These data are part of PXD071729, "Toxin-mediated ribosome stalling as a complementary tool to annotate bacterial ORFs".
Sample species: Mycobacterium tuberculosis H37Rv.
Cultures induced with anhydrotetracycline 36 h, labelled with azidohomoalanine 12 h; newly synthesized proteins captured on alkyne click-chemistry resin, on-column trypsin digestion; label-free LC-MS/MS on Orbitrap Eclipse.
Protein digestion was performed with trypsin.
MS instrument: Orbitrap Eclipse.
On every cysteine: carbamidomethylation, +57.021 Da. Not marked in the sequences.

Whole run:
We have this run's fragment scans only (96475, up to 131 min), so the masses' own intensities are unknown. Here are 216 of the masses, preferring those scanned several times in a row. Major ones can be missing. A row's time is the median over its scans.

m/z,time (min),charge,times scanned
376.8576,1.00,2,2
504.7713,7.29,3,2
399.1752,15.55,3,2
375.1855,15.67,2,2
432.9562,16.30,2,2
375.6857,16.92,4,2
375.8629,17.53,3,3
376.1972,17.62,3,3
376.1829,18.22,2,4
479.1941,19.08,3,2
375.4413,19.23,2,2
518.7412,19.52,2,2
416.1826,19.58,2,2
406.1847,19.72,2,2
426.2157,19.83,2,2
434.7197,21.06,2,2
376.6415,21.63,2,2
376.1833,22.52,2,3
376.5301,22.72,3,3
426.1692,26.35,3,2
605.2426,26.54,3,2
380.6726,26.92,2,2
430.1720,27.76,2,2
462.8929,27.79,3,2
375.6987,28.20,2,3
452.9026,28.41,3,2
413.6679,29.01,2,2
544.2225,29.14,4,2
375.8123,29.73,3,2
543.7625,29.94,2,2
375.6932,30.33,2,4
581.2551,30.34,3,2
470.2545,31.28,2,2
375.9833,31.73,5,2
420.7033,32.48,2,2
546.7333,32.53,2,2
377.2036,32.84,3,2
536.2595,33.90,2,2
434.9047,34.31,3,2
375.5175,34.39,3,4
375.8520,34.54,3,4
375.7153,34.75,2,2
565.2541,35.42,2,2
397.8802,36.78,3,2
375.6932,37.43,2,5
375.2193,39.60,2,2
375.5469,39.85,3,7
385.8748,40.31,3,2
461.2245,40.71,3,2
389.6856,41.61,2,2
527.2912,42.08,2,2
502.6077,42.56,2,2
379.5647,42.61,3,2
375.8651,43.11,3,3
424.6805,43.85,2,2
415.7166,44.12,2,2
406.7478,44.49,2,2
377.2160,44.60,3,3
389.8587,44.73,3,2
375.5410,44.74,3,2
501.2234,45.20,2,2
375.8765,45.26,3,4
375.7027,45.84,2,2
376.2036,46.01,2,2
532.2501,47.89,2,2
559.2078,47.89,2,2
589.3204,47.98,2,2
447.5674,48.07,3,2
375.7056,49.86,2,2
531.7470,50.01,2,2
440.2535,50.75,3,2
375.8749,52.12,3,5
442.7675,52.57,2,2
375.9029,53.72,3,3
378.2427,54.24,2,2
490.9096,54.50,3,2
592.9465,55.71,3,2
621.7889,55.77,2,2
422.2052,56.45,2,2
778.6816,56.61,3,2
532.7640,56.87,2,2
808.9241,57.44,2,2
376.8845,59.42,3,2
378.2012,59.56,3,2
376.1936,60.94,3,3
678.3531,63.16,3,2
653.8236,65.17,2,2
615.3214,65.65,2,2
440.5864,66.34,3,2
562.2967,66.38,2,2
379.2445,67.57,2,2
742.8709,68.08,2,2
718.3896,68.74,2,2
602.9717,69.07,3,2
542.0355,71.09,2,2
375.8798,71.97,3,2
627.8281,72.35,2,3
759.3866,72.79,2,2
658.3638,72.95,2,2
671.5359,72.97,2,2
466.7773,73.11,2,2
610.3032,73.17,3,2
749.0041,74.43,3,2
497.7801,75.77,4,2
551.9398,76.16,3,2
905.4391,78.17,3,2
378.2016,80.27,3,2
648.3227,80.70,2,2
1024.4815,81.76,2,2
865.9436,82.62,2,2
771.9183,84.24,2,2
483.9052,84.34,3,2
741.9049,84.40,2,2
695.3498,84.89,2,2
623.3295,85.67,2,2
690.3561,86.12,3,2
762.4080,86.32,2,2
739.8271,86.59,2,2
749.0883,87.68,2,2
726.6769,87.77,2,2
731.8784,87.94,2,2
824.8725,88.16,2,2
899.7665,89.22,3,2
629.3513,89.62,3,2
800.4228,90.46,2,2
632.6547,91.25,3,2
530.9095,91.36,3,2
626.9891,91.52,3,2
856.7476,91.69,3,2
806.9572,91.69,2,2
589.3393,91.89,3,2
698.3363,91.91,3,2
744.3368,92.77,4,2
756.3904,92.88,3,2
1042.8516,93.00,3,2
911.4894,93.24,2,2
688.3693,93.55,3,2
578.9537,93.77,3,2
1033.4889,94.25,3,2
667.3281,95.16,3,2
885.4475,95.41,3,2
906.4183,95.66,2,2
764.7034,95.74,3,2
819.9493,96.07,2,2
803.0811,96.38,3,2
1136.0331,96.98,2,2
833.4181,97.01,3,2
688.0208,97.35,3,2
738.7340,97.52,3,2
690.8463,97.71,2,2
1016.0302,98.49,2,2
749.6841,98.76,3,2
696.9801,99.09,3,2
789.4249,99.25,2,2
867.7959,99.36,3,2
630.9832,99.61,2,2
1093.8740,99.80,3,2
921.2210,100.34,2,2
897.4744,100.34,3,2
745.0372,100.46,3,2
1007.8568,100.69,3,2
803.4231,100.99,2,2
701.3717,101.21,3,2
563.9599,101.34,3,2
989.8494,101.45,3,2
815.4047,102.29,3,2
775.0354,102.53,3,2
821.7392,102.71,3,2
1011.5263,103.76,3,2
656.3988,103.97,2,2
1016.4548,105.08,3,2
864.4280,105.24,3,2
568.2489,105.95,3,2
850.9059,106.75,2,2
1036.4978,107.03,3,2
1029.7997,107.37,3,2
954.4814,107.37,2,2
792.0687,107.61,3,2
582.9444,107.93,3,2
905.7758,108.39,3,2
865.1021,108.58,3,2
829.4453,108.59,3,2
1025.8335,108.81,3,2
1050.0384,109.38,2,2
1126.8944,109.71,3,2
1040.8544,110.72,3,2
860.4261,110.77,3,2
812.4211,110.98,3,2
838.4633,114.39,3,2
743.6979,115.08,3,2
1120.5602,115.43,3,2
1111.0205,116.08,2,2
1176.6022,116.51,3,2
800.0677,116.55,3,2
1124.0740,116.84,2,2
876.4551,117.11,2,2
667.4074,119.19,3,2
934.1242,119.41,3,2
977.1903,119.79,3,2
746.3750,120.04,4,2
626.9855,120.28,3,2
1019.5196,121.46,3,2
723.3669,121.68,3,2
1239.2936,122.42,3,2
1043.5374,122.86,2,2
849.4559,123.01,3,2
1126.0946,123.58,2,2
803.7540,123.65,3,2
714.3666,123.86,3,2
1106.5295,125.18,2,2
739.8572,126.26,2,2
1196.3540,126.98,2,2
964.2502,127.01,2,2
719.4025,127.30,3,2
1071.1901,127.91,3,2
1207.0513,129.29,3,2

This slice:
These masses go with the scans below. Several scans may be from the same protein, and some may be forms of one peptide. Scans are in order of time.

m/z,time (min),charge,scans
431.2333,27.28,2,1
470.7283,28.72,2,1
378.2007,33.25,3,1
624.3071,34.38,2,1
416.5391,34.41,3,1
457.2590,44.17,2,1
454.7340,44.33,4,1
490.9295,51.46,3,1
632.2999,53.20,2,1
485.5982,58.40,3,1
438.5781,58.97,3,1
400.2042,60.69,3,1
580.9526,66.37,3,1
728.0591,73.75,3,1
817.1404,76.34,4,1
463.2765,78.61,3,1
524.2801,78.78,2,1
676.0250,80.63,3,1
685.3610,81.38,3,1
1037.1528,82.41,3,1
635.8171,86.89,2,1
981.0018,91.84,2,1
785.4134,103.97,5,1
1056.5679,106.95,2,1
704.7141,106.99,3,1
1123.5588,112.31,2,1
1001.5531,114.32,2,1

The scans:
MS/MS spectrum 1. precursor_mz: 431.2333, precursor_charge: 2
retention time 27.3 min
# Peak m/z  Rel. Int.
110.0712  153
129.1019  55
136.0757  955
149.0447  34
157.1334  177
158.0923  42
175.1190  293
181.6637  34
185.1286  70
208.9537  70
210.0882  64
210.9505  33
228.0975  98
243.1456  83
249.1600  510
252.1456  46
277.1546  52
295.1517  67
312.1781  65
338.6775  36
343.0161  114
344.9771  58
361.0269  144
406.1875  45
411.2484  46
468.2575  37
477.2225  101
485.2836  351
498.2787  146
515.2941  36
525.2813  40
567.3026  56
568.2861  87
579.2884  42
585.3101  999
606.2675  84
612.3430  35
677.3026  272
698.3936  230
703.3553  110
Fragment ions: 175.1190 y1 +R | 312.1781 y2 +H | 411.2484 y3 +V | 498.2787 y4 +S | 585.3101 y5 +S | 698.3936 y6 +L | 277.1546 b2 +YL | 158.0923 y1-NH3 | 295.1517 y2-NH3 | 567.3026 y5-H2O | 568.2861 y5-NH3 | 249.1600 a2 | 110.0712 imm H | 136.0757 imm Y
Likeliest peptide: YLSSVHR (99%)
Source protein: 2-heptyl-1-hydroxyquinolin-4(1H)-one methyltransferase (Rv3699, O69667)

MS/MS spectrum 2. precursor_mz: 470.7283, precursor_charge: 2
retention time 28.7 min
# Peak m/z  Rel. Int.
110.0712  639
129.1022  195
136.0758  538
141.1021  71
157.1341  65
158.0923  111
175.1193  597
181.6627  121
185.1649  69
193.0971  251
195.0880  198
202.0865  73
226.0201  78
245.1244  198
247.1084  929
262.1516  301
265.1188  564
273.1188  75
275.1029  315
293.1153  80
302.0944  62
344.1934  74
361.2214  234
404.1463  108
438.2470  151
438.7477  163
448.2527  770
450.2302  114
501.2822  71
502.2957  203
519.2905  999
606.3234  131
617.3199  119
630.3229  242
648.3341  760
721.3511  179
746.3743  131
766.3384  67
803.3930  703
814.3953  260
Fragment ions: 175.1193 y1 +R | 502.2957 y4 +LVD | 617.3199 y5 +D | 746.3743 y6 +E | 803.3930 y7 +G | 195.0880 b2 +HG | 766.3384 b7 | 158.0923 y1-NH3 | 273.1188 y2-NH3 | 110.0712 imm H
Likeliest peptide: HGEDLVDR (99%)
Source protein: Baeyer-Villiger monooxygenase (Rv3049c, I6Y2E2)
Probably mixed in: EYEASVSR, charge 2, m/z 470.72; its peaks: 262.1516 y2 | 293.1153 b2 | 361.2214 y3 | 448.2527 y4 | 519.2905 y5 | 648.3341 y6

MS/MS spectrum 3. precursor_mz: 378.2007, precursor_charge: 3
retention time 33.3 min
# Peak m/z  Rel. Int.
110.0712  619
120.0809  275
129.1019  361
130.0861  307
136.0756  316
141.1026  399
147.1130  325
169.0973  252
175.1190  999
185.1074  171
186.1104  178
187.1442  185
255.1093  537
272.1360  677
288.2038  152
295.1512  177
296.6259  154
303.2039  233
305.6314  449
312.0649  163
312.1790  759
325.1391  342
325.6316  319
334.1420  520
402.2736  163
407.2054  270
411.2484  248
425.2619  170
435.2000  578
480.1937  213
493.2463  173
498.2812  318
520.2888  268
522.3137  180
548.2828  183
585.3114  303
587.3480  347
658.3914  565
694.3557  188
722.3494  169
Against scan 1, the neutral mass is about 271.13 Da heavier. Shared peaks include that scan's y1, y2, y3, y4 and y5. Shifted by that mass: that scan's b2 to 548.2828 (b4 here).
Fragment ions: 175.1190 y1 +R | 312.1790 y2 +H | 411.2484 y3 +V | 498.2812 y4 +S | 585.3114 y5 +S | 272.1360 b2 +DR | 435.2000 b3 +Y | 548.2828 b4 +L | 722.3494 b6 +SS | 295.1512 y2-NH3 | 255.1093 b2-NH3 | 407.2054 a3 | 520.2888 a4 | 694.3557 a6 | 110.0712 imm H | 136.0756 imm Y
Likeliest peptide: DRYLSSVHR (99%)
Source protein: 2-heptyl-1-hydroxyquinolin-4(1H)-one methyltransferase (Rv3699, O69667)

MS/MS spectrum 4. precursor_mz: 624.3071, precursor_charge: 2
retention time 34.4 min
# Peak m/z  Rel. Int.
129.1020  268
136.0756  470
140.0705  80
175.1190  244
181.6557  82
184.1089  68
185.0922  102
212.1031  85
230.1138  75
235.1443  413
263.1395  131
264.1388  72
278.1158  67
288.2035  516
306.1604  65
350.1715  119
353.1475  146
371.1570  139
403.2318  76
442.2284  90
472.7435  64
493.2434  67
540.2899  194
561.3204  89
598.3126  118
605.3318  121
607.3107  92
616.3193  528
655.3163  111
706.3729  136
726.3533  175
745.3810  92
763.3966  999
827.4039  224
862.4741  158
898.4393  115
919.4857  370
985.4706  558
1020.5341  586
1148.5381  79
Fragment ions: 175.1190 y1 +R | 288.2035 y2 +I | 403.2318 y3 +D | 540.2899 y4 +H | 655.3163 y5 +D | 726.3533 y6 +A | 827.4039 y7 +T | 898.4393 y8 +A | 985.4706 y9 +S | 493.2434 y9(2+) | 1148.5381 y10 +Y | 263.1395 b2 +VY | 350.1715 b3 +S | 235.1443 a2 | 136.0756 imm Y
Likeliest peptide: VYSATADHDIR (99%)
Source protein: Non-homologous end joining protein Ku (mku, P9WKD9)

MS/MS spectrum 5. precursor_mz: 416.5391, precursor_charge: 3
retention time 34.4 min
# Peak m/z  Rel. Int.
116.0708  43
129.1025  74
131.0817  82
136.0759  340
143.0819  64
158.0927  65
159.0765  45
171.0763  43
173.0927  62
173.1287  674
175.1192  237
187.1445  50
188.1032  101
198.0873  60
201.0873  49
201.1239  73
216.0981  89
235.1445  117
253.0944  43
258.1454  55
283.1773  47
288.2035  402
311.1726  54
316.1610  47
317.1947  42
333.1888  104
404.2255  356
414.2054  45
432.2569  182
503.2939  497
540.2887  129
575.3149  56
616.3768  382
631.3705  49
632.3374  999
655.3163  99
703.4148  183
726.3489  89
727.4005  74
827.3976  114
Same neutral mass as scan 4, at another charge and at about the same time. Recurring here: scan 4's y1, y2, y4, y5, y6 and y7.
Fragment ions: 175.1192 y1 +R | 288.2035 y2 +I | 540.2887 y4 +HD | 655.3163 y5 +D | 726.3489 y6 +A | 827.3976 y7 +T | 414.2054 y7(2+) | 158.0927 y1-NH3 | 235.1445 a2 | 136.0759 imm Y
Likeliest peptide: VYSATADHDIR (99%)
Source protein: Non-homologous end joining protein Ku (mku, P9WKD9)
Probably mixed in: NTLVSAAR, charge 2, m/z 416.24; its peaks: 216.0981 b2 | 317.1947 y3 | 404.2255 y4 | 503.2939 y5 | 616.3768 y6

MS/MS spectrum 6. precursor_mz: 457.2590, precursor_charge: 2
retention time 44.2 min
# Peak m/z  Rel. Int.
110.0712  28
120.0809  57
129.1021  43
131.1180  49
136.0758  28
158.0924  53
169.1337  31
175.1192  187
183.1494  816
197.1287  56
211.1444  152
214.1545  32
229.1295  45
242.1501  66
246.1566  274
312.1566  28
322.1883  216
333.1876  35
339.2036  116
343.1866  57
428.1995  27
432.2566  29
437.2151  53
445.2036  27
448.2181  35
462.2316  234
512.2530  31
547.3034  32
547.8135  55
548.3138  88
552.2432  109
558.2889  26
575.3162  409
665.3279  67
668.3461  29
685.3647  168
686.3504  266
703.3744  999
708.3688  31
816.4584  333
Fragment ions: 175.1192 y1 +R | 246.1566 y2 +A | 462.2316 y4 +SE | 575.3162 y5 +L | 703.3744 y6 +Q | 816.4584 y7 +I | 211.1444 b2 +PI | 339.2036 b3 +Q | 158.0924 y1-NH3 | 229.1295 y2-NH3 | 445.2036 y4-NH3 | 558.2889 y5-NH3 | 685.3647 y6-H2O | 686.3504 y6-NH3 | 343.1866 y6-H2O(2+) | 183.1494 a2 | 214.1545 int(IQ-CO) | 242.1501 int(IQ)
Likeliest peptide: PIQLSEAR (99%)
Source protein: Putative peptidoglycan hydrolase Rv2525c (Rv2525c, I6XEI5)

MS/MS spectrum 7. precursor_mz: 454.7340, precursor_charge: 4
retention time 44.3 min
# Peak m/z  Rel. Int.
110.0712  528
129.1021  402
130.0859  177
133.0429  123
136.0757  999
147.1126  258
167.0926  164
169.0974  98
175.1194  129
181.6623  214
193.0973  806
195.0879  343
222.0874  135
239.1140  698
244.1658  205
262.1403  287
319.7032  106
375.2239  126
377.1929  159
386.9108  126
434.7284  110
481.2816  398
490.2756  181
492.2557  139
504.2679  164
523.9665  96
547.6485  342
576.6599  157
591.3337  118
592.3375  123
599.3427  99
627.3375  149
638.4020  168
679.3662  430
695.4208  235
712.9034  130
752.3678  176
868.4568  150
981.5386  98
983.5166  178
Fragment ions: 147.1126 y1 +K | 262.1403 y2 +D | 375.2239 y3 +I | 504.2679 y4 +E | 868.4568 y7 +HQV | 434.7284 y7(2+) | 981.5386 y8 +L | 679.3662 y12(2+) | 129.1021 y1-H2O | 130.0859 y1-NH3 | 193.0973 a2 | 169.0974 int(PA) | 239.1140 int(TH) | 377.1929 int(HPAA) | 490.2756 int(PAAHL) | 627.3375 int(PAAHLH) | 110.0712 imm H | 136.0757 imm Y
Likeliest peptide: GYTHPAAHLHQVEIDK (90%)
Source protein: Putative peptidoglycan hydrolase Rv2525c (Rv2525c, I6XEI5)

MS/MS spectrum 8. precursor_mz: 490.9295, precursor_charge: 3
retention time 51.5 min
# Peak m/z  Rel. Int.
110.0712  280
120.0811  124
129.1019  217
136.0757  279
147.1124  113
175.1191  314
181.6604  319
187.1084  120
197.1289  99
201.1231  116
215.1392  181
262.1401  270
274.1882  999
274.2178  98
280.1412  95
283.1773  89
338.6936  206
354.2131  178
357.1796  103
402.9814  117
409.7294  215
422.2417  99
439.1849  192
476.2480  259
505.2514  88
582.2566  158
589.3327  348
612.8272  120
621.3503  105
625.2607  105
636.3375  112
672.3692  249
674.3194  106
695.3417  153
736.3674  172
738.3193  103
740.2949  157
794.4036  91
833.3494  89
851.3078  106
Fragment ions: 175.1191 y1 +R | 274.1882 y2 +V | 476.2480 y4 +SD | 589.3327 y5 +L | 736.3674 y6 +M(+15.99) | 280.1412 b3 +AAH | 672.3692 y6-CH4SO | 505.2514 b5-H2O | 110.0712 imm H
Likeliest peptide: AAHKDIVM(+15.99)LSDVR (99%)
Source protein: Probable conserved Mce associated protein (Rv0177, O07421)

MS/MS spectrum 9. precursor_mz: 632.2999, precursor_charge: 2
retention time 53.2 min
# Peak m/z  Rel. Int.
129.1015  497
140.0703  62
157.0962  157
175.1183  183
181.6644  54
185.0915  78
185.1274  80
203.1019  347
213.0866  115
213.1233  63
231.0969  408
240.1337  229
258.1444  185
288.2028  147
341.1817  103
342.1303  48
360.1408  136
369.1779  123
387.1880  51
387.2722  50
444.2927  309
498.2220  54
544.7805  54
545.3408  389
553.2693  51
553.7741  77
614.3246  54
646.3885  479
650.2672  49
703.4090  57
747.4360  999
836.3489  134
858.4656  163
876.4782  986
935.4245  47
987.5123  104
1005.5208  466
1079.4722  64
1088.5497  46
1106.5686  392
Fragment ions: 175.1183 y1 +R | 650.2672 y6 | 836.3489 y7 +W | 935.4245 y8 +V | 1079.4722 y10 +GS | 185.1274 b2 +LA | 614.3246 b6
Likeliest peptide: LAGSVWNSGGCR (90%)
Source protein: Baeyer-Villiger monooxygenase (Rv3049c, I6Y2E2)
Probably mixed in: GVTEETTTGVLR, charge 2, m/z 631.83; its peaks: 157.0962 b2 | 258.1444 b3 | 288.2028 y2 | 387.1880 b4 | 387.2722 y3 | 444.2927 y4 | 545.3408 y5 | 646.3885 y6 | 747.4360 y7 | 876.4782 y8 | 1005.5208 y9 | 1088.5497 b11 | 1106.5686 y10

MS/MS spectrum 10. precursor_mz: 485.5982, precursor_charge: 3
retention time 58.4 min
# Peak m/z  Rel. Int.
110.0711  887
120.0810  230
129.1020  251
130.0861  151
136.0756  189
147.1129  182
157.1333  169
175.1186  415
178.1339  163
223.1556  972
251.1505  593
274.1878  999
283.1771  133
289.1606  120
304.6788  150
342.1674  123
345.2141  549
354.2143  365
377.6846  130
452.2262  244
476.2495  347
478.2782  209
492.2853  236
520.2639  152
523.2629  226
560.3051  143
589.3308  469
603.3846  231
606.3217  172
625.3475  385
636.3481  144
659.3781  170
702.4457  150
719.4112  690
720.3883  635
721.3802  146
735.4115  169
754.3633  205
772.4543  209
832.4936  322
Compared with scan 8, the neutral mass is about 15.99 Da lighter. Shared peaks include scan 8's y1, y2, y4 and y5.
Fragment ions: 175.1186 y1 +R | 274.1878 y2 +V | 476.2495 y4 +SD | 589.3308 y5 +L | 523.2629 b5 | 636.3481 b6 +I | 735.4115 b7 +V | 452.2262 int(AHKD) | 110.0711 imm H
Likeliest peptide: AAHKDIVMLSDVR (99%)
Source protein: Probable conserved Mce associated protein (Rv0177, O07421)
Probably mixed in: HIINFPTK, charge 2, m/z 485.28; its peaks: 147.1129 y1 | 251.1505 b2 | 345.2141 y3 | 478.2782 b4 | 492.2853 y4 | 606.3217 y5 | 625.3475 b5 | 719.4112 y6 | 832.4936 y7

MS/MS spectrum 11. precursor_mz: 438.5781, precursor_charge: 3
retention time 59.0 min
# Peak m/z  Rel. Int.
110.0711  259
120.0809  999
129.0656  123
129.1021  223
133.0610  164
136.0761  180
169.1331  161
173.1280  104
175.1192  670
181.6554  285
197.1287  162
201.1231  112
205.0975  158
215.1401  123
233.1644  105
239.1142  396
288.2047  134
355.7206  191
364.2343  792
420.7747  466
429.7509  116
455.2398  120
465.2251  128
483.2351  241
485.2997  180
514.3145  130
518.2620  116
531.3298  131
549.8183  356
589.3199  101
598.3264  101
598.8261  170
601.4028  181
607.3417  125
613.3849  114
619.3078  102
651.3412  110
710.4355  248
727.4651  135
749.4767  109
Fragment ions: 175.1192 y1 +R | 531.3298 y4 +SLR | 727.4651 y6 +PV | 364.2343 y6(2+) | 420.7747 y7(2+) +L | 485.2997 y8(2+) +E | 549.8183 y9(2+) +E | 514.3145 y4-NH3 | 613.3849 y5-NH3 | 710.4355 y6-NH3 | 355.7206 y6-NH3(2+) | 598.3264 y10-NH3(2+)
Likeliest peptide: TNEELPVSLRR (99%)
Source protein: Baeyer-Villiger monooxygenase (Rv3049c, I6Y2E2)

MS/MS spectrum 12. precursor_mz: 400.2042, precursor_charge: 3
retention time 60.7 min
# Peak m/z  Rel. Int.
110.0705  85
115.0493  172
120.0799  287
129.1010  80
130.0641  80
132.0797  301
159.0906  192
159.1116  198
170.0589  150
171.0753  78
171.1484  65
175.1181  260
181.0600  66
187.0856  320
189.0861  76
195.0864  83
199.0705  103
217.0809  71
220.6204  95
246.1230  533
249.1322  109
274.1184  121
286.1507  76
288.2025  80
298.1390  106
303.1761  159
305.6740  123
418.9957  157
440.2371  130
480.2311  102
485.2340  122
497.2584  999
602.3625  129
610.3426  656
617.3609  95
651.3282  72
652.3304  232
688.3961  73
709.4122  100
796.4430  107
Fragment ions: 175.1181 y1 +R | 303.1761 y2 +Q | 440.2371 y3 +H | 220.6204 y3(2+) | 497.2584 y4 +G | 249.1322 y4(2+) | 610.3426 y5 +I | 305.6740 y5(2+) | 709.4122 y6 +V | 796.4430 y7 +S | 274.1184 b2 +SW | 286.1507 y2-NH3 | 480.2311 y4-NH3 | 246.1230 a2 | 189.0861 int(ES-CO) | 195.0864 int(GH) | 199.0705 int(ES-H2O) | 217.0809 int(ES) | 110.0705 imm H | 159.0906 imm W
Likeliest peptide: SWESVIGHQR (99%)
Source protein: Putative peptidoglycan hydrolase Rv2525c (Rv2525c, I6XEI5)

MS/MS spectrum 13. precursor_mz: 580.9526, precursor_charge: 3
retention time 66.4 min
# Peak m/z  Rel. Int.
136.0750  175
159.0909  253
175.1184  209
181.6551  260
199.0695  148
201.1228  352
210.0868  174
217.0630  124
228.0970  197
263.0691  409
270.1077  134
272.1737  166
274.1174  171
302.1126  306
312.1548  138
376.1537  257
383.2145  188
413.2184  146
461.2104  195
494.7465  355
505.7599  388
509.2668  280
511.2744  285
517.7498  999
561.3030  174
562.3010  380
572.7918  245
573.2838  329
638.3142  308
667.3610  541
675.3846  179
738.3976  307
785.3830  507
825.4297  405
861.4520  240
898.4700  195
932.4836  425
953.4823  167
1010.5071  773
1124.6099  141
Fragment ions: 175.1184 y1 +R | 383.2145 y3 +HA | 511.2744 y4 +Q | 667.3610 y6 +GV | 738.3976 y7 +A | 825.4297 y8 +S | 413.2184 y8(2+) | 953.4823 y10 +GA | 1010.5071 y11 +G | 505.7599 y11(2+) | 562.3010 y12(2+) +L | 228.0970 b3-H2O | 159.0909 imm W
Likeliest peptide: GSTADWLGGASAGVQHAR (99%)
Source protein: Putative peptidoglycan hydrolase Rv2525c (Rv2525c, I6XEI5)
Probably mixed in: M(+15.99)DLFEYQAK, charge 2, m/z 580.77; its peaks: 263.0691 b2 | 376.1537 b3 | 509.2668 y4 | 638.3142 y5 | 785.3830 y6 | 898.4700 y7

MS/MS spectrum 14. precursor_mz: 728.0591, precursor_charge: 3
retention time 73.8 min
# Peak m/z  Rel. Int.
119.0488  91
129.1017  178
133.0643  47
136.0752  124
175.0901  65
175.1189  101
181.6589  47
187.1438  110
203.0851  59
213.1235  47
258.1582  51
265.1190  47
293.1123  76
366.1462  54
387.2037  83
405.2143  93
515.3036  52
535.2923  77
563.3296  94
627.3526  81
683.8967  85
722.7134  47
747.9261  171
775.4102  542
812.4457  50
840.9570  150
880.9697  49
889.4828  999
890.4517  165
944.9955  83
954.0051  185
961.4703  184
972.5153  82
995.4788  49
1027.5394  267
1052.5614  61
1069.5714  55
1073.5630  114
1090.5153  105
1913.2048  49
Fragment ions: 175.1189 y1 +R | 515.3036 y4 +PSR | 258.1582 y4(2+) | 972.5153 y8 | 1069.5714 y9 +P | 535.2923 y9(2+) | 627.3526 y11(2+) +LA | 683.8967 y12(2+) +L | 747.9261 y14(2+) +GA | 812.4457 y15(2+) +E | 840.9570 y16(2+) +G | 889.4828 y17(2+) +P | 954.0051 y18(2+) +E | 1027.5394 y19(2+) +F | 405.2143 b3 +KFE | 880.9697 y17-NH3(2+) | 944.9955 y18-H2O(2+) | 387.2037 b3-H2O
Likeliest peptide: KFEPGEGALLAPQSIEPSRR (99%)
Source protein: Probable conserved Mce associated protein (Rv0177, O07421)

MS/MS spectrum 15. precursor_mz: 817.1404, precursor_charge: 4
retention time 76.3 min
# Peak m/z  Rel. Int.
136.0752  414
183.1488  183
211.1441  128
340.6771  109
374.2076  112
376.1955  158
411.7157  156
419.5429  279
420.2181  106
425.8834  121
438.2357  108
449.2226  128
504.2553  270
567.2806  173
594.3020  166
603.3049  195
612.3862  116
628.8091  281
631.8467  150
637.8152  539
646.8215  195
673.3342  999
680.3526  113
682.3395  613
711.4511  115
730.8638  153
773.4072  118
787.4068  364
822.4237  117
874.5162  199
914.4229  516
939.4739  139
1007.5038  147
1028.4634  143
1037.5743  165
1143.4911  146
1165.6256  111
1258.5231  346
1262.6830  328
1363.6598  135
Fragment ions: 438.2357 y3 +QYK | 567.2806 y4 +E | 914.4229 y7 +PSY | 1028.4634 y8 +N | 1143.4911 y9 +D | 1258.5231 y10 +D | 680.3526 b6 | 340.6771 b6(2+) | 376.1955 b7(2+) +A | 822.4237 b8 +A | 411.7157 b8(2+) | 1007.5038 b11 +AGG | 504.2553 b11(2+) | 603.3049 b13(2+) +PT | 646.8215 b14(2+) +S | 1363.6598 b15 +A | 682.3395 b15(2+) | 730.8638 b16(2+) +P | 787.4068 b17(2+) +I | 594.3020 b13-H2O(2+) | 637.8152 b14-H2O(2+) | 673.3342 b15-H2O(2+) | 183.1488 int(PI-CO) | 211.1441 int(PI) | 374.2076 int(PIY) | 136.0752 imm Y
Likeliest peptide: RGSELHAAAGGPTSAPIYASIDDNPSYEQYK (99%)
Source protein: Putative peptidoglycan hydrolase Rv2525c (Rv2525c, I6XEI5)
Probably mixed in: EVGSPGAYYVAPAVVR, charge 2, m/z 817.93; its peaks: 612.3862 y6 | 711.4511 y7 | 874.5162 y8 | 1037.5743 y9 | 1262.6830 y12

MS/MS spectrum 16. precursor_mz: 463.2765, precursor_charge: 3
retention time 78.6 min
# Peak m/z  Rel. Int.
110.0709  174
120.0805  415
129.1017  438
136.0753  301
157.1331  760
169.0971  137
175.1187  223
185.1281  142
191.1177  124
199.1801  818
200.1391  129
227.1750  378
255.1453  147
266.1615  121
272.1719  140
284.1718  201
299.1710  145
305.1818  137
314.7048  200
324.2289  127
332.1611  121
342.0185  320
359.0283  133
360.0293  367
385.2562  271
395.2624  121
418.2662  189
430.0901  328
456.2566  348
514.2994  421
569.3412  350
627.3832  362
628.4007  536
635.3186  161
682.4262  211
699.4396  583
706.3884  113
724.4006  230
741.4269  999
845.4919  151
Fragment ions: 284.1718 y2 +HK | 456.2566 y4 +TA | 569.3412 y5 +L | 682.4262 y6 +L | 845.4919 y7 +Y | 272.1719 b5(2+) | 706.3884 b6 +Y | 129.1017 y1-H2O | 266.1615 y2-H2O | 332.1611 int(PAY) | 110.0709 imm H | 120.0805 imm F | 136.0753 imm Y
Likeliest peptide: VKFPAYLLTAHK (90%)
Source protein: 2-heptyl-1-hydroxyquinolin-4(1H)-one methyltransferase (Rv3699, O69667)
Probably mixed in: LLAPILASK, charge 2, m/z 463.31; its peaks: 227.1750 b2 | 305.1818 y3 | 395.2624 b4 | 418.2662 y4 | 628.4007 y6 | 699.4396 y7

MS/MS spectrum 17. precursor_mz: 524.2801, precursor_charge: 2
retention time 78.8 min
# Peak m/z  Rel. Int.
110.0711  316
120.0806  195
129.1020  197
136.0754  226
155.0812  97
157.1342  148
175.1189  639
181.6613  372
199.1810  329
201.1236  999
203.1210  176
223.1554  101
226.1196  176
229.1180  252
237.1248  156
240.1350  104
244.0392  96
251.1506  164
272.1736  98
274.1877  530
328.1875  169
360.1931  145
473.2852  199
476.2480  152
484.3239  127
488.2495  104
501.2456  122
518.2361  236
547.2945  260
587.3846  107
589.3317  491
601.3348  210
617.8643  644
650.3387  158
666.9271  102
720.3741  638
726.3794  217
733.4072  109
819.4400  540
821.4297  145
Compared with scan 10, the neutral mass is about 407.23 Da lighter. The peaks in common include that scan's y1, y2, y4 and y5. Shifted by that mass: scan 10's b6 to 229.1180 (b2 here), b7 to 328.1875 (b3 here).
Fragment ions: 175.1189 y1 +R | 274.1877 y2 +V | 476.2480 y4 +SD | 589.3317 y5 +L | 720.3741 y6 +M | 819.4400 y7 +V | 229.1180 b2 +DI | 328.1875 b3 +V | 201.1236 a2
Likeliest peptide: DIVMLSDVR (99%)
Source protein: Probable conserved Mce associated protein (Rv0177, O07421)

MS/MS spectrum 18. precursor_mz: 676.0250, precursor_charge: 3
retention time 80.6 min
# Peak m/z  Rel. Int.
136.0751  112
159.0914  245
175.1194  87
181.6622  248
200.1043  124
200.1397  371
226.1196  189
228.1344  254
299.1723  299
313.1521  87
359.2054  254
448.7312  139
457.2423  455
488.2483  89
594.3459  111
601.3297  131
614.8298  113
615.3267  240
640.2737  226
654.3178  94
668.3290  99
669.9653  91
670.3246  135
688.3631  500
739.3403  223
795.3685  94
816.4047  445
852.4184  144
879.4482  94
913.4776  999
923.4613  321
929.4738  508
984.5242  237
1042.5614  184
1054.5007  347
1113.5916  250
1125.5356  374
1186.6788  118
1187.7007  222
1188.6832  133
Compared with scan 14, the neutral mass is about 156.10 Da lighter. The peaks in common include scan 14's y1. Shifted by that mass, divided by the ion's charge: scan 14's y4 to 359.2054 (y3 here), y9 to 913.4776 (y8 here), y9(2+) to 457.2423 (y8(2+) here).
Fragment ions: 175.1194 y1 +R | 359.2054 y3 +PS | 488.2483 y4 +E | 601.3297 y5 +I | 688.3631 y6 +S | 913.4776 y8 +PQ | 457.2423 y8(2+) | 984.5242 y9 +A | 929.4738 b9 | 1042.5614 b10 +L | 1113.5916 b11 +A | 448.7312 y8-NH3(2+) | 670.3246 b6-H2O | 226.1196 int(PQ) | 313.1521 int(PQS)
Likeliest peptide: KFEPGEGALLAPQSIEPSR (99%)
Source protein: Probable conserved Mce associated protein (Rv0177, O07421)
Probably mixed in: NLAMALVGDHPGAS, charge 2, m/z 676.84; its peaks: 228.1344 b2 | 299.1723 b3 | 640.2737 y7 | 739.3403 y8 | 852.4184 y9 | 923.4613 y10 | 1054.5007 y11 | 1125.5356 y12

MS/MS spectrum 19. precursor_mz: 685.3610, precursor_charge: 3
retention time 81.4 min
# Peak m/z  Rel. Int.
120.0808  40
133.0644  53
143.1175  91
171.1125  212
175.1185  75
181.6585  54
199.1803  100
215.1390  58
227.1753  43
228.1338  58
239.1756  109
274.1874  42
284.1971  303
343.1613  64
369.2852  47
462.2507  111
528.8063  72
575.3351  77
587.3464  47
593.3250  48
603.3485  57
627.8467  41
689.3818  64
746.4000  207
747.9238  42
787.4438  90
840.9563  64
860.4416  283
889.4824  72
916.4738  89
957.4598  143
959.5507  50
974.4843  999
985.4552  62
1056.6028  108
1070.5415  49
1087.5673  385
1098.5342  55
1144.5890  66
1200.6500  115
Relative to scan 14, the neutral mass is about 128.09 Da lighter. Recurring here: that scan's y1, y14(2+), y16(2+) and y17(2+).
Fragment ions: 175.1185 y1 +R | 747.9238 y14(2+) | 840.9563 y16(2+) +GE | 889.4824 y17(2+) +P | 593.3250 y17(3+) | 120.0808 imm F
Likeliest peptide: FEPGEGALLAPQSIEPSRR (60%)
Source protein: Probable conserved Mce associated protein (Rv0177, O07421), if the peptide is right
Probably mixed in: VALINNGNLGMVR, charge 2, m/z 685.88; its peaks: 171.1125 b2 | 274.1874 y2 | 284.1971 b3 | 462.2507 y4 | 575.3351 y5 | 746.4000 y7 | 860.4416 y8 | 974.4843 y9 | 1087.5673 y10 | 1200.6500 y11

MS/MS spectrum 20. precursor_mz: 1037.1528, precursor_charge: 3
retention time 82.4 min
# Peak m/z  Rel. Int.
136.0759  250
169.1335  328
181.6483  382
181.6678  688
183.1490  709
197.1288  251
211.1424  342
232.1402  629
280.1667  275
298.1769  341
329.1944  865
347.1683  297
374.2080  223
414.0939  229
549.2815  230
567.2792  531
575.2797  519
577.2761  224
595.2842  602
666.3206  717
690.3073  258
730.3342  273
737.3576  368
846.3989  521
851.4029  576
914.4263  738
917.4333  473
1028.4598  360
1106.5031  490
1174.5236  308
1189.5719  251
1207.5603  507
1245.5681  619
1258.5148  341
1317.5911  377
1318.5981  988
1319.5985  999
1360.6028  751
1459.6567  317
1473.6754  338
Compared with scan 15, this peptide measures about 156.10 Da lighter. Recurring here: scan 15's y4, y7, y8 and y10. Shifted by that mass: that scan's b8 to 666.3206 (b7 here), b11 to 851.4029 (b10 here), b15 to 1207.5603 (b14 here).
Fragment ions: 567.2792 y4 | 730.3342 y5 +Y | 914.4263 y7 +PS | 1028.4598 y8 +N | 1258.5148 y10 +DD | 595.2842 b6 | 666.3206 b7 +A | 737.3576 b8 +A | 851.4029 b10 +GG | 1207.5603 b14 | 577.2761 b6-H2O | 1189.5719 b14-H2O | 1473.6754 b29-NH3(2+) | 374.2080 int(PIY) | 136.0759 imm Y
Likeliest peptide: GSELHAAAGGPTSAPIYASIDDNPSYEQYK (90%)
Source protein: Putative peptidoglycan hydrolase Rv2525c (Rv2525c, I6XEI5)
Probably mixed in: VSNADLLDAEQAGVDVEDGR, charge 2, m/z 1036.99; its peaks: 232.1402 y2 | 347.1683 y3 | 575.2797 y5 | 690.3073 y6 | 846.3989 y8 | 917.4333 y9 | 1245.5681 y12 | 1360.6028 y13

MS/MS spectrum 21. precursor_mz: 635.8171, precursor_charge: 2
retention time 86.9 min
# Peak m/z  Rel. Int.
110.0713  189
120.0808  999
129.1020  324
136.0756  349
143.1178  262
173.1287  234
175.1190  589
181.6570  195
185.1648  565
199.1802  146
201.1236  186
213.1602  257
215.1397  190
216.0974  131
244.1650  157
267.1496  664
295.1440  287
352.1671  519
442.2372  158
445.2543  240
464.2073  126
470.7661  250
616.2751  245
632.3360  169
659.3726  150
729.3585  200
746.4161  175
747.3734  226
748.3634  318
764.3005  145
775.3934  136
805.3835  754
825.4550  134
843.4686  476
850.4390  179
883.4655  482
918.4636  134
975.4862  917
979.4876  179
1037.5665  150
Fragment ions: 175.1190 y1 +R | 464.2073 y4 +SSD | 748.3634 y7 +NGL | 805.3835 y8 +G | 918.4636 y9 +I | 975.4862 y10 +G | 295.1440 b2 +FF | 352.1671 b3 +G | 267.1496 a2 | 173.1287 int(LS-CO) | 201.1236 int(LS) | 120.0808 imm F
Likeliest peptide: FFGIGNGLSSDR as its M+1 isotope (99%)
Source protein: Baeyer-Villiger monooxygenase (Rv3049c, I6Y2E2)

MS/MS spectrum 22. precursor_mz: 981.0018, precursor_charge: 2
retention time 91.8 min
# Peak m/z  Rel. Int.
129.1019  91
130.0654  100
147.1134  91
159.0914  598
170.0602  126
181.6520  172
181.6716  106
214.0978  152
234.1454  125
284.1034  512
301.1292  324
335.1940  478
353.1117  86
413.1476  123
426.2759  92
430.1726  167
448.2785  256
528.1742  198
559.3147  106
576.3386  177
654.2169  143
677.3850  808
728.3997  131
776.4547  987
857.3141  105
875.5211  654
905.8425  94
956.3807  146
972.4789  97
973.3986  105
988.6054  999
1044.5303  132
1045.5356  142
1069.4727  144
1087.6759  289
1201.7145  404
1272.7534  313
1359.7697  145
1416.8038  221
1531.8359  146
Fragment ions: 147.1134 y1 +K | 234.1454 y2 +S | 335.1940 y3 +T | 448.2785 y4 +I | 576.3386 y5 +Q | 677.3850 y6 +T | 776.4547 y7 +V | 875.5211 y8 +V | 988.6054 y9 +L | 1087.6759 y10 +V | 1201.7145 y11 +N | 1272.7534 y12 +A | 1359.7697 y13 +S | 1416.8038 y14 +G | 1531.8359 y15 +D | 301.1292 b2 +WN | 430.1726 b3 +E | 973.3986 b9 | 129.1019 y1-H2O | 559.3147 y5-NH3 | 284.1034 b2-NH3 | 413.1476 b3-NH3 | 528.1742 b4-NH3 | 857.3141 b8-NH3 | 956.3807 b9-NH3 | 1069.4727 b10-NH3 | 972.4789 precursor-NH3(2+) | 159.0914 imm W
Likeliest peptide: WNEDGSANVLVVTQITSK (99%)
Source protein: Probable conserved Mce associated protein (Rv0177, O07421)

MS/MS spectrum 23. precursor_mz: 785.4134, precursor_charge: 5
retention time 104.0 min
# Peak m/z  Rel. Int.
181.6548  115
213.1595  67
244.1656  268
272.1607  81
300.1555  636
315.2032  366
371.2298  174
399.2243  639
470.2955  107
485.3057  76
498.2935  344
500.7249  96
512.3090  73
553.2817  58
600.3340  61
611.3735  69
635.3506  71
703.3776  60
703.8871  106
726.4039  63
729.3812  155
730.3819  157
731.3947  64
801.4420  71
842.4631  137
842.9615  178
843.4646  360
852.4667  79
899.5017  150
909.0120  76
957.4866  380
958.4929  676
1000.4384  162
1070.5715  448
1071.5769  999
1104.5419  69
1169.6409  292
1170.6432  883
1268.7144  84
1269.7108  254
Fragment ions: nothing assigned
Likeliest peptide: unknown

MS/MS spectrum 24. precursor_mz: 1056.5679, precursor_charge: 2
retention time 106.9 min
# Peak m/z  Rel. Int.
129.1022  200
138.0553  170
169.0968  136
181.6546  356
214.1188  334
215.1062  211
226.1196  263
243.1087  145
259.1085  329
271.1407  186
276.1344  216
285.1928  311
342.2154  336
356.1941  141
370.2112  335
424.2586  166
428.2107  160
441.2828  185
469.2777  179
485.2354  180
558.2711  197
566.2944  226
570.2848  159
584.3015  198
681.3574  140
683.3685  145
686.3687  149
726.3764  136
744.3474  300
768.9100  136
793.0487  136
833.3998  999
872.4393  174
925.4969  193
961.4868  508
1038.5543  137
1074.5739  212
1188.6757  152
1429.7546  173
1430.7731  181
Fragment ions: 276.1344 y2 +WA | 833.3998 y7 | 961.4868 y8 +K | 1074.5739 y9 +L | 1429.7546 y12 +NQI | 214.1188 b3 +VGG | 370.2112 b5 +VG | 469.2777 b6 +V | 584.3015 b7 +D | 683.3685 b8 +V | 1038.5543 b11 +NQI | 566.2944 b7-H2O | 129.1022 a2 | 342.2154 a5 | 441.2828 a6 | 226.1196 int(PQ) | 243.1087 int(NQ) | 271.1407 int(GGVG) | 356.1941 int(NQI) | 428.2107 int(VDVN) | 558.2711 int(PQFGQ) | 744.3474 int(PQFGQW)
Likeliest peptide: VGGVGVDVNQILKPQFGQWA (90%)
Source protein: Putative peptidoglycan hydrolase Rv2525c (Rv2525c, I6XEI5)

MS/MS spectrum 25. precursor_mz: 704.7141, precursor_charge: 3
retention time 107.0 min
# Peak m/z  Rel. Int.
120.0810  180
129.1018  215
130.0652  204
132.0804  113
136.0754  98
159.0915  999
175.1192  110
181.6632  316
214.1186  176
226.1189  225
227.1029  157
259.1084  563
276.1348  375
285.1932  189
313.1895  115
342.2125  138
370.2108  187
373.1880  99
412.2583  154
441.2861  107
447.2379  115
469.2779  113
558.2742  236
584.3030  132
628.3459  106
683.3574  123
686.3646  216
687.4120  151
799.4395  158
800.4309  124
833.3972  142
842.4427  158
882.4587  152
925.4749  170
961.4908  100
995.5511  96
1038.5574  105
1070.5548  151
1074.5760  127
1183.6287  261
Same neutral mass as scan 24, in a different charge state and at about the same time. Shared peaks include scan 24's b5, b6, b7, b11, y2, y7, y8 and y9.
Fragment ions: 276.1348 y2 +WA | 833.3972 y7 | 961.4908 y8 +K | 1074.5760 y9 +L | 214.1186 b3 +VGG | 313.1895 b4 +V | 370.2108 b5 +G | 469.2779 b6 +V | 584.3030 b7 +D | 925.4749 b10 +VNQ | 1038.5574 b11 +I | 129.1018 a2 | 285.1932 a4 | 342.2125 a5 | 441.2861 a6 | 226.1189 int(PQ) | 373.1880 int(PQF) | 120.0810 imm F | 159.0915 imm W
Likeliest peptide: VGGVGVDVNQILKPQFGQWA (99%)
Source protein: Putative peptidoglycan hydrolase Rv2525c (Rv2525c, I6XEI5)

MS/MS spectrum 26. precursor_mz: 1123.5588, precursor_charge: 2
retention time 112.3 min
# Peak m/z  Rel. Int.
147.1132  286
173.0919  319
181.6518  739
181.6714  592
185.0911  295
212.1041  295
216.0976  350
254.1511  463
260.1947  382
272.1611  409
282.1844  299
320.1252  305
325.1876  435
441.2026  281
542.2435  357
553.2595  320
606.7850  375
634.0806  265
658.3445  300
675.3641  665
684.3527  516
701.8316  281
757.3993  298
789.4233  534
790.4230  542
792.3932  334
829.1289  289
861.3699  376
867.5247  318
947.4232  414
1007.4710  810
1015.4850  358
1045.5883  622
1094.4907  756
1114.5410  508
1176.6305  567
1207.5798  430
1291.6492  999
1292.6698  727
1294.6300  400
Fragment ions: nothing assigned
Likeliest peptide: unassigned
Seems to contain ions of: LGTAYDFSVDMGSLISEAQLK, charge 2, m/z 1123.06; its peaks: 147.1132 y1 | 260.1947 y2 | 272.1611 b3 | 675.3641 y6 | 1045.5883 y10 | 1176.6305 y11 | 1291.6492 y12

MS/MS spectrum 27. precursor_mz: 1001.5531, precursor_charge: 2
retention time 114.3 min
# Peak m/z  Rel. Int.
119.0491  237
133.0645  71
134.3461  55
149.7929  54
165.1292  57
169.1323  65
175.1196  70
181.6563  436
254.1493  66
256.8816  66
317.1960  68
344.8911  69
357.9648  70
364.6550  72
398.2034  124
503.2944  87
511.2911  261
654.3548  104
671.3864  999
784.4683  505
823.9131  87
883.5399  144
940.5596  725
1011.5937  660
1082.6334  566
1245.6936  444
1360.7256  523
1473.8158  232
Fragment ions: 175.1196 y1 +R | 503.2944 y4 +SQI | 671.3864 y6 +PA | 784.4683 y7 +I | 883.5399 y8 +V | 940.5596 y9 +G | 1011.5937 y10 +A | 1082.6334 y11 +A | 1245.6936 y12 +Y | 1360.7256 y13 +D | 1473.8158 y14 +L | 654.3548 y6-NH3 | 398.2034 b5-H2O | 511.2911 b6-H2O
Likeliest peptide: GSLGTLLDYAAGVIPASQIR (99%)
Source protein: Putative peptidoglycan hydrolase Rv2525c (Rv2525c, I6XEI5)

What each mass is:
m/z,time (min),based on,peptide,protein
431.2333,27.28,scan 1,YLSSVHR,2-heptyl-1-hydroxyquinolin-4(1H)-one methyltransferase (O69667)
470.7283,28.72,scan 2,HGEDLVDR,Baeyer-Villiger monooxygenase (I6Y2E2)
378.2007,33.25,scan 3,DRYLSSVHR,2-heptyl-1-hydroxyquinolin-4(1H)-one methyltransferase (O69667)
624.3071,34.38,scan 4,VYSATADHDIR,mku
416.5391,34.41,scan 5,VYSATADHDIR,mku
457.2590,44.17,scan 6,PIQLSEAR,Rv2525c
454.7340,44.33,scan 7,GYTHPAAHLHQVEIDK,Rv2525c
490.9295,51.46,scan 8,AAHKDIVM(+15.99)LSDVR,Probable conserved Mce associated protein (O07421)
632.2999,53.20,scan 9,LAGSVWNSGGCR,Baeyer-Villiger monooxygenase (I6Y2E2)
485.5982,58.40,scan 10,AAHKDIVMLSDVR,Probable conserved Mce associated protein (O07421)
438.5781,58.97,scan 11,TNEELPVSLRR,Baeyer-Villiger monooxygenase (I6Y2E2)
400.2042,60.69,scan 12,SWESVIGHQR,Rv2525c
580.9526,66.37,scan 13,GSTADWLGGASAGVQHAR,Rv2525c
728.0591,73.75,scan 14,KFEPGEGALLAPQSIEPSRR,Probable conserved Mce associated protein (O07421)
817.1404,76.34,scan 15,RGSELHAAAGGPTSAPIYASIDDNPSYEQYK,Rv2525c
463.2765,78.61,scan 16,VKFPAYLLTAHK,2-heptyl-1-hydroxyquinolin-4(1H)-one methyltransferase (O69667)
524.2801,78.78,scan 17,DIVMLSDVR,Probable conserved Mce associated protein (O07421)
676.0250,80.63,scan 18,KFEPGEGALLAPQSIEPSR,Probable conserved Mce associated protein (O07421)
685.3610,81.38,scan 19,FEPGEGALLAPQSIEPSRR (uncertain),"Probable conserved Mce associated protein (O07421), if the peptide is right"
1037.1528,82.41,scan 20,GSELHAAAGGPTSAPIYASIDDNPSYEQYK,Rv2525c
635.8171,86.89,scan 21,FFGIGNGLSSDR as its M+1 isotope,Baeyer-Villiger monooxygenase (I6Y2E2)
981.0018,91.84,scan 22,WNEDGSANVLVVTQITSK,Probable conserved Mce associated protein (O07421)
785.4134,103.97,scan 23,no label,-
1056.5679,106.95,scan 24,VGGVGVDVNQILKPQFGQWA,Rv2525c
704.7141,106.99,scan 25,VGGVGVDVNQILKPQFGQWA,Rv2525c
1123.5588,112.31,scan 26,no label,-
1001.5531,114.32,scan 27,GSLGTLLDYAAGVIPASQIR,Rv2525c

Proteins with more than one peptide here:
- Scans 1, 3 and 16: 3 peptides of 2-heptyl-1-hydroxyquinolin-4(1H)-one methyltransferase (Rv3699, O69667). These scans cover residues 131-139 and 220-231 of its 233 residues.
- Scans 2, 9, 11 and 21: 4 peptides of Baeyer-Villiger monooxygenase (Rv3049c, I6Y2E2). These scans cover residues 227-237, 374-381, 460-471 and 506-517 of its 524 residues.
- Scans 6, 7, 12, 13, 15, 20, 24, 25 and 27: 8 peptides of Putative peptidoglycan hydrolase Rv2525c (Rv2525c, I6XEI5). These scans cover residues 36-55, 80-87, 105-153, 162-171, 203-218 and 221-240 of its 240 residues.
- Scans 8, 10, 14, 17, 18 and 22: 5 peptides of Probable conserved Mce associated protein (Rv0177, O07421). These scans cover residues 6-25, 59-71 and 133-150 of its 184 residues. Scan 19 may belong here too.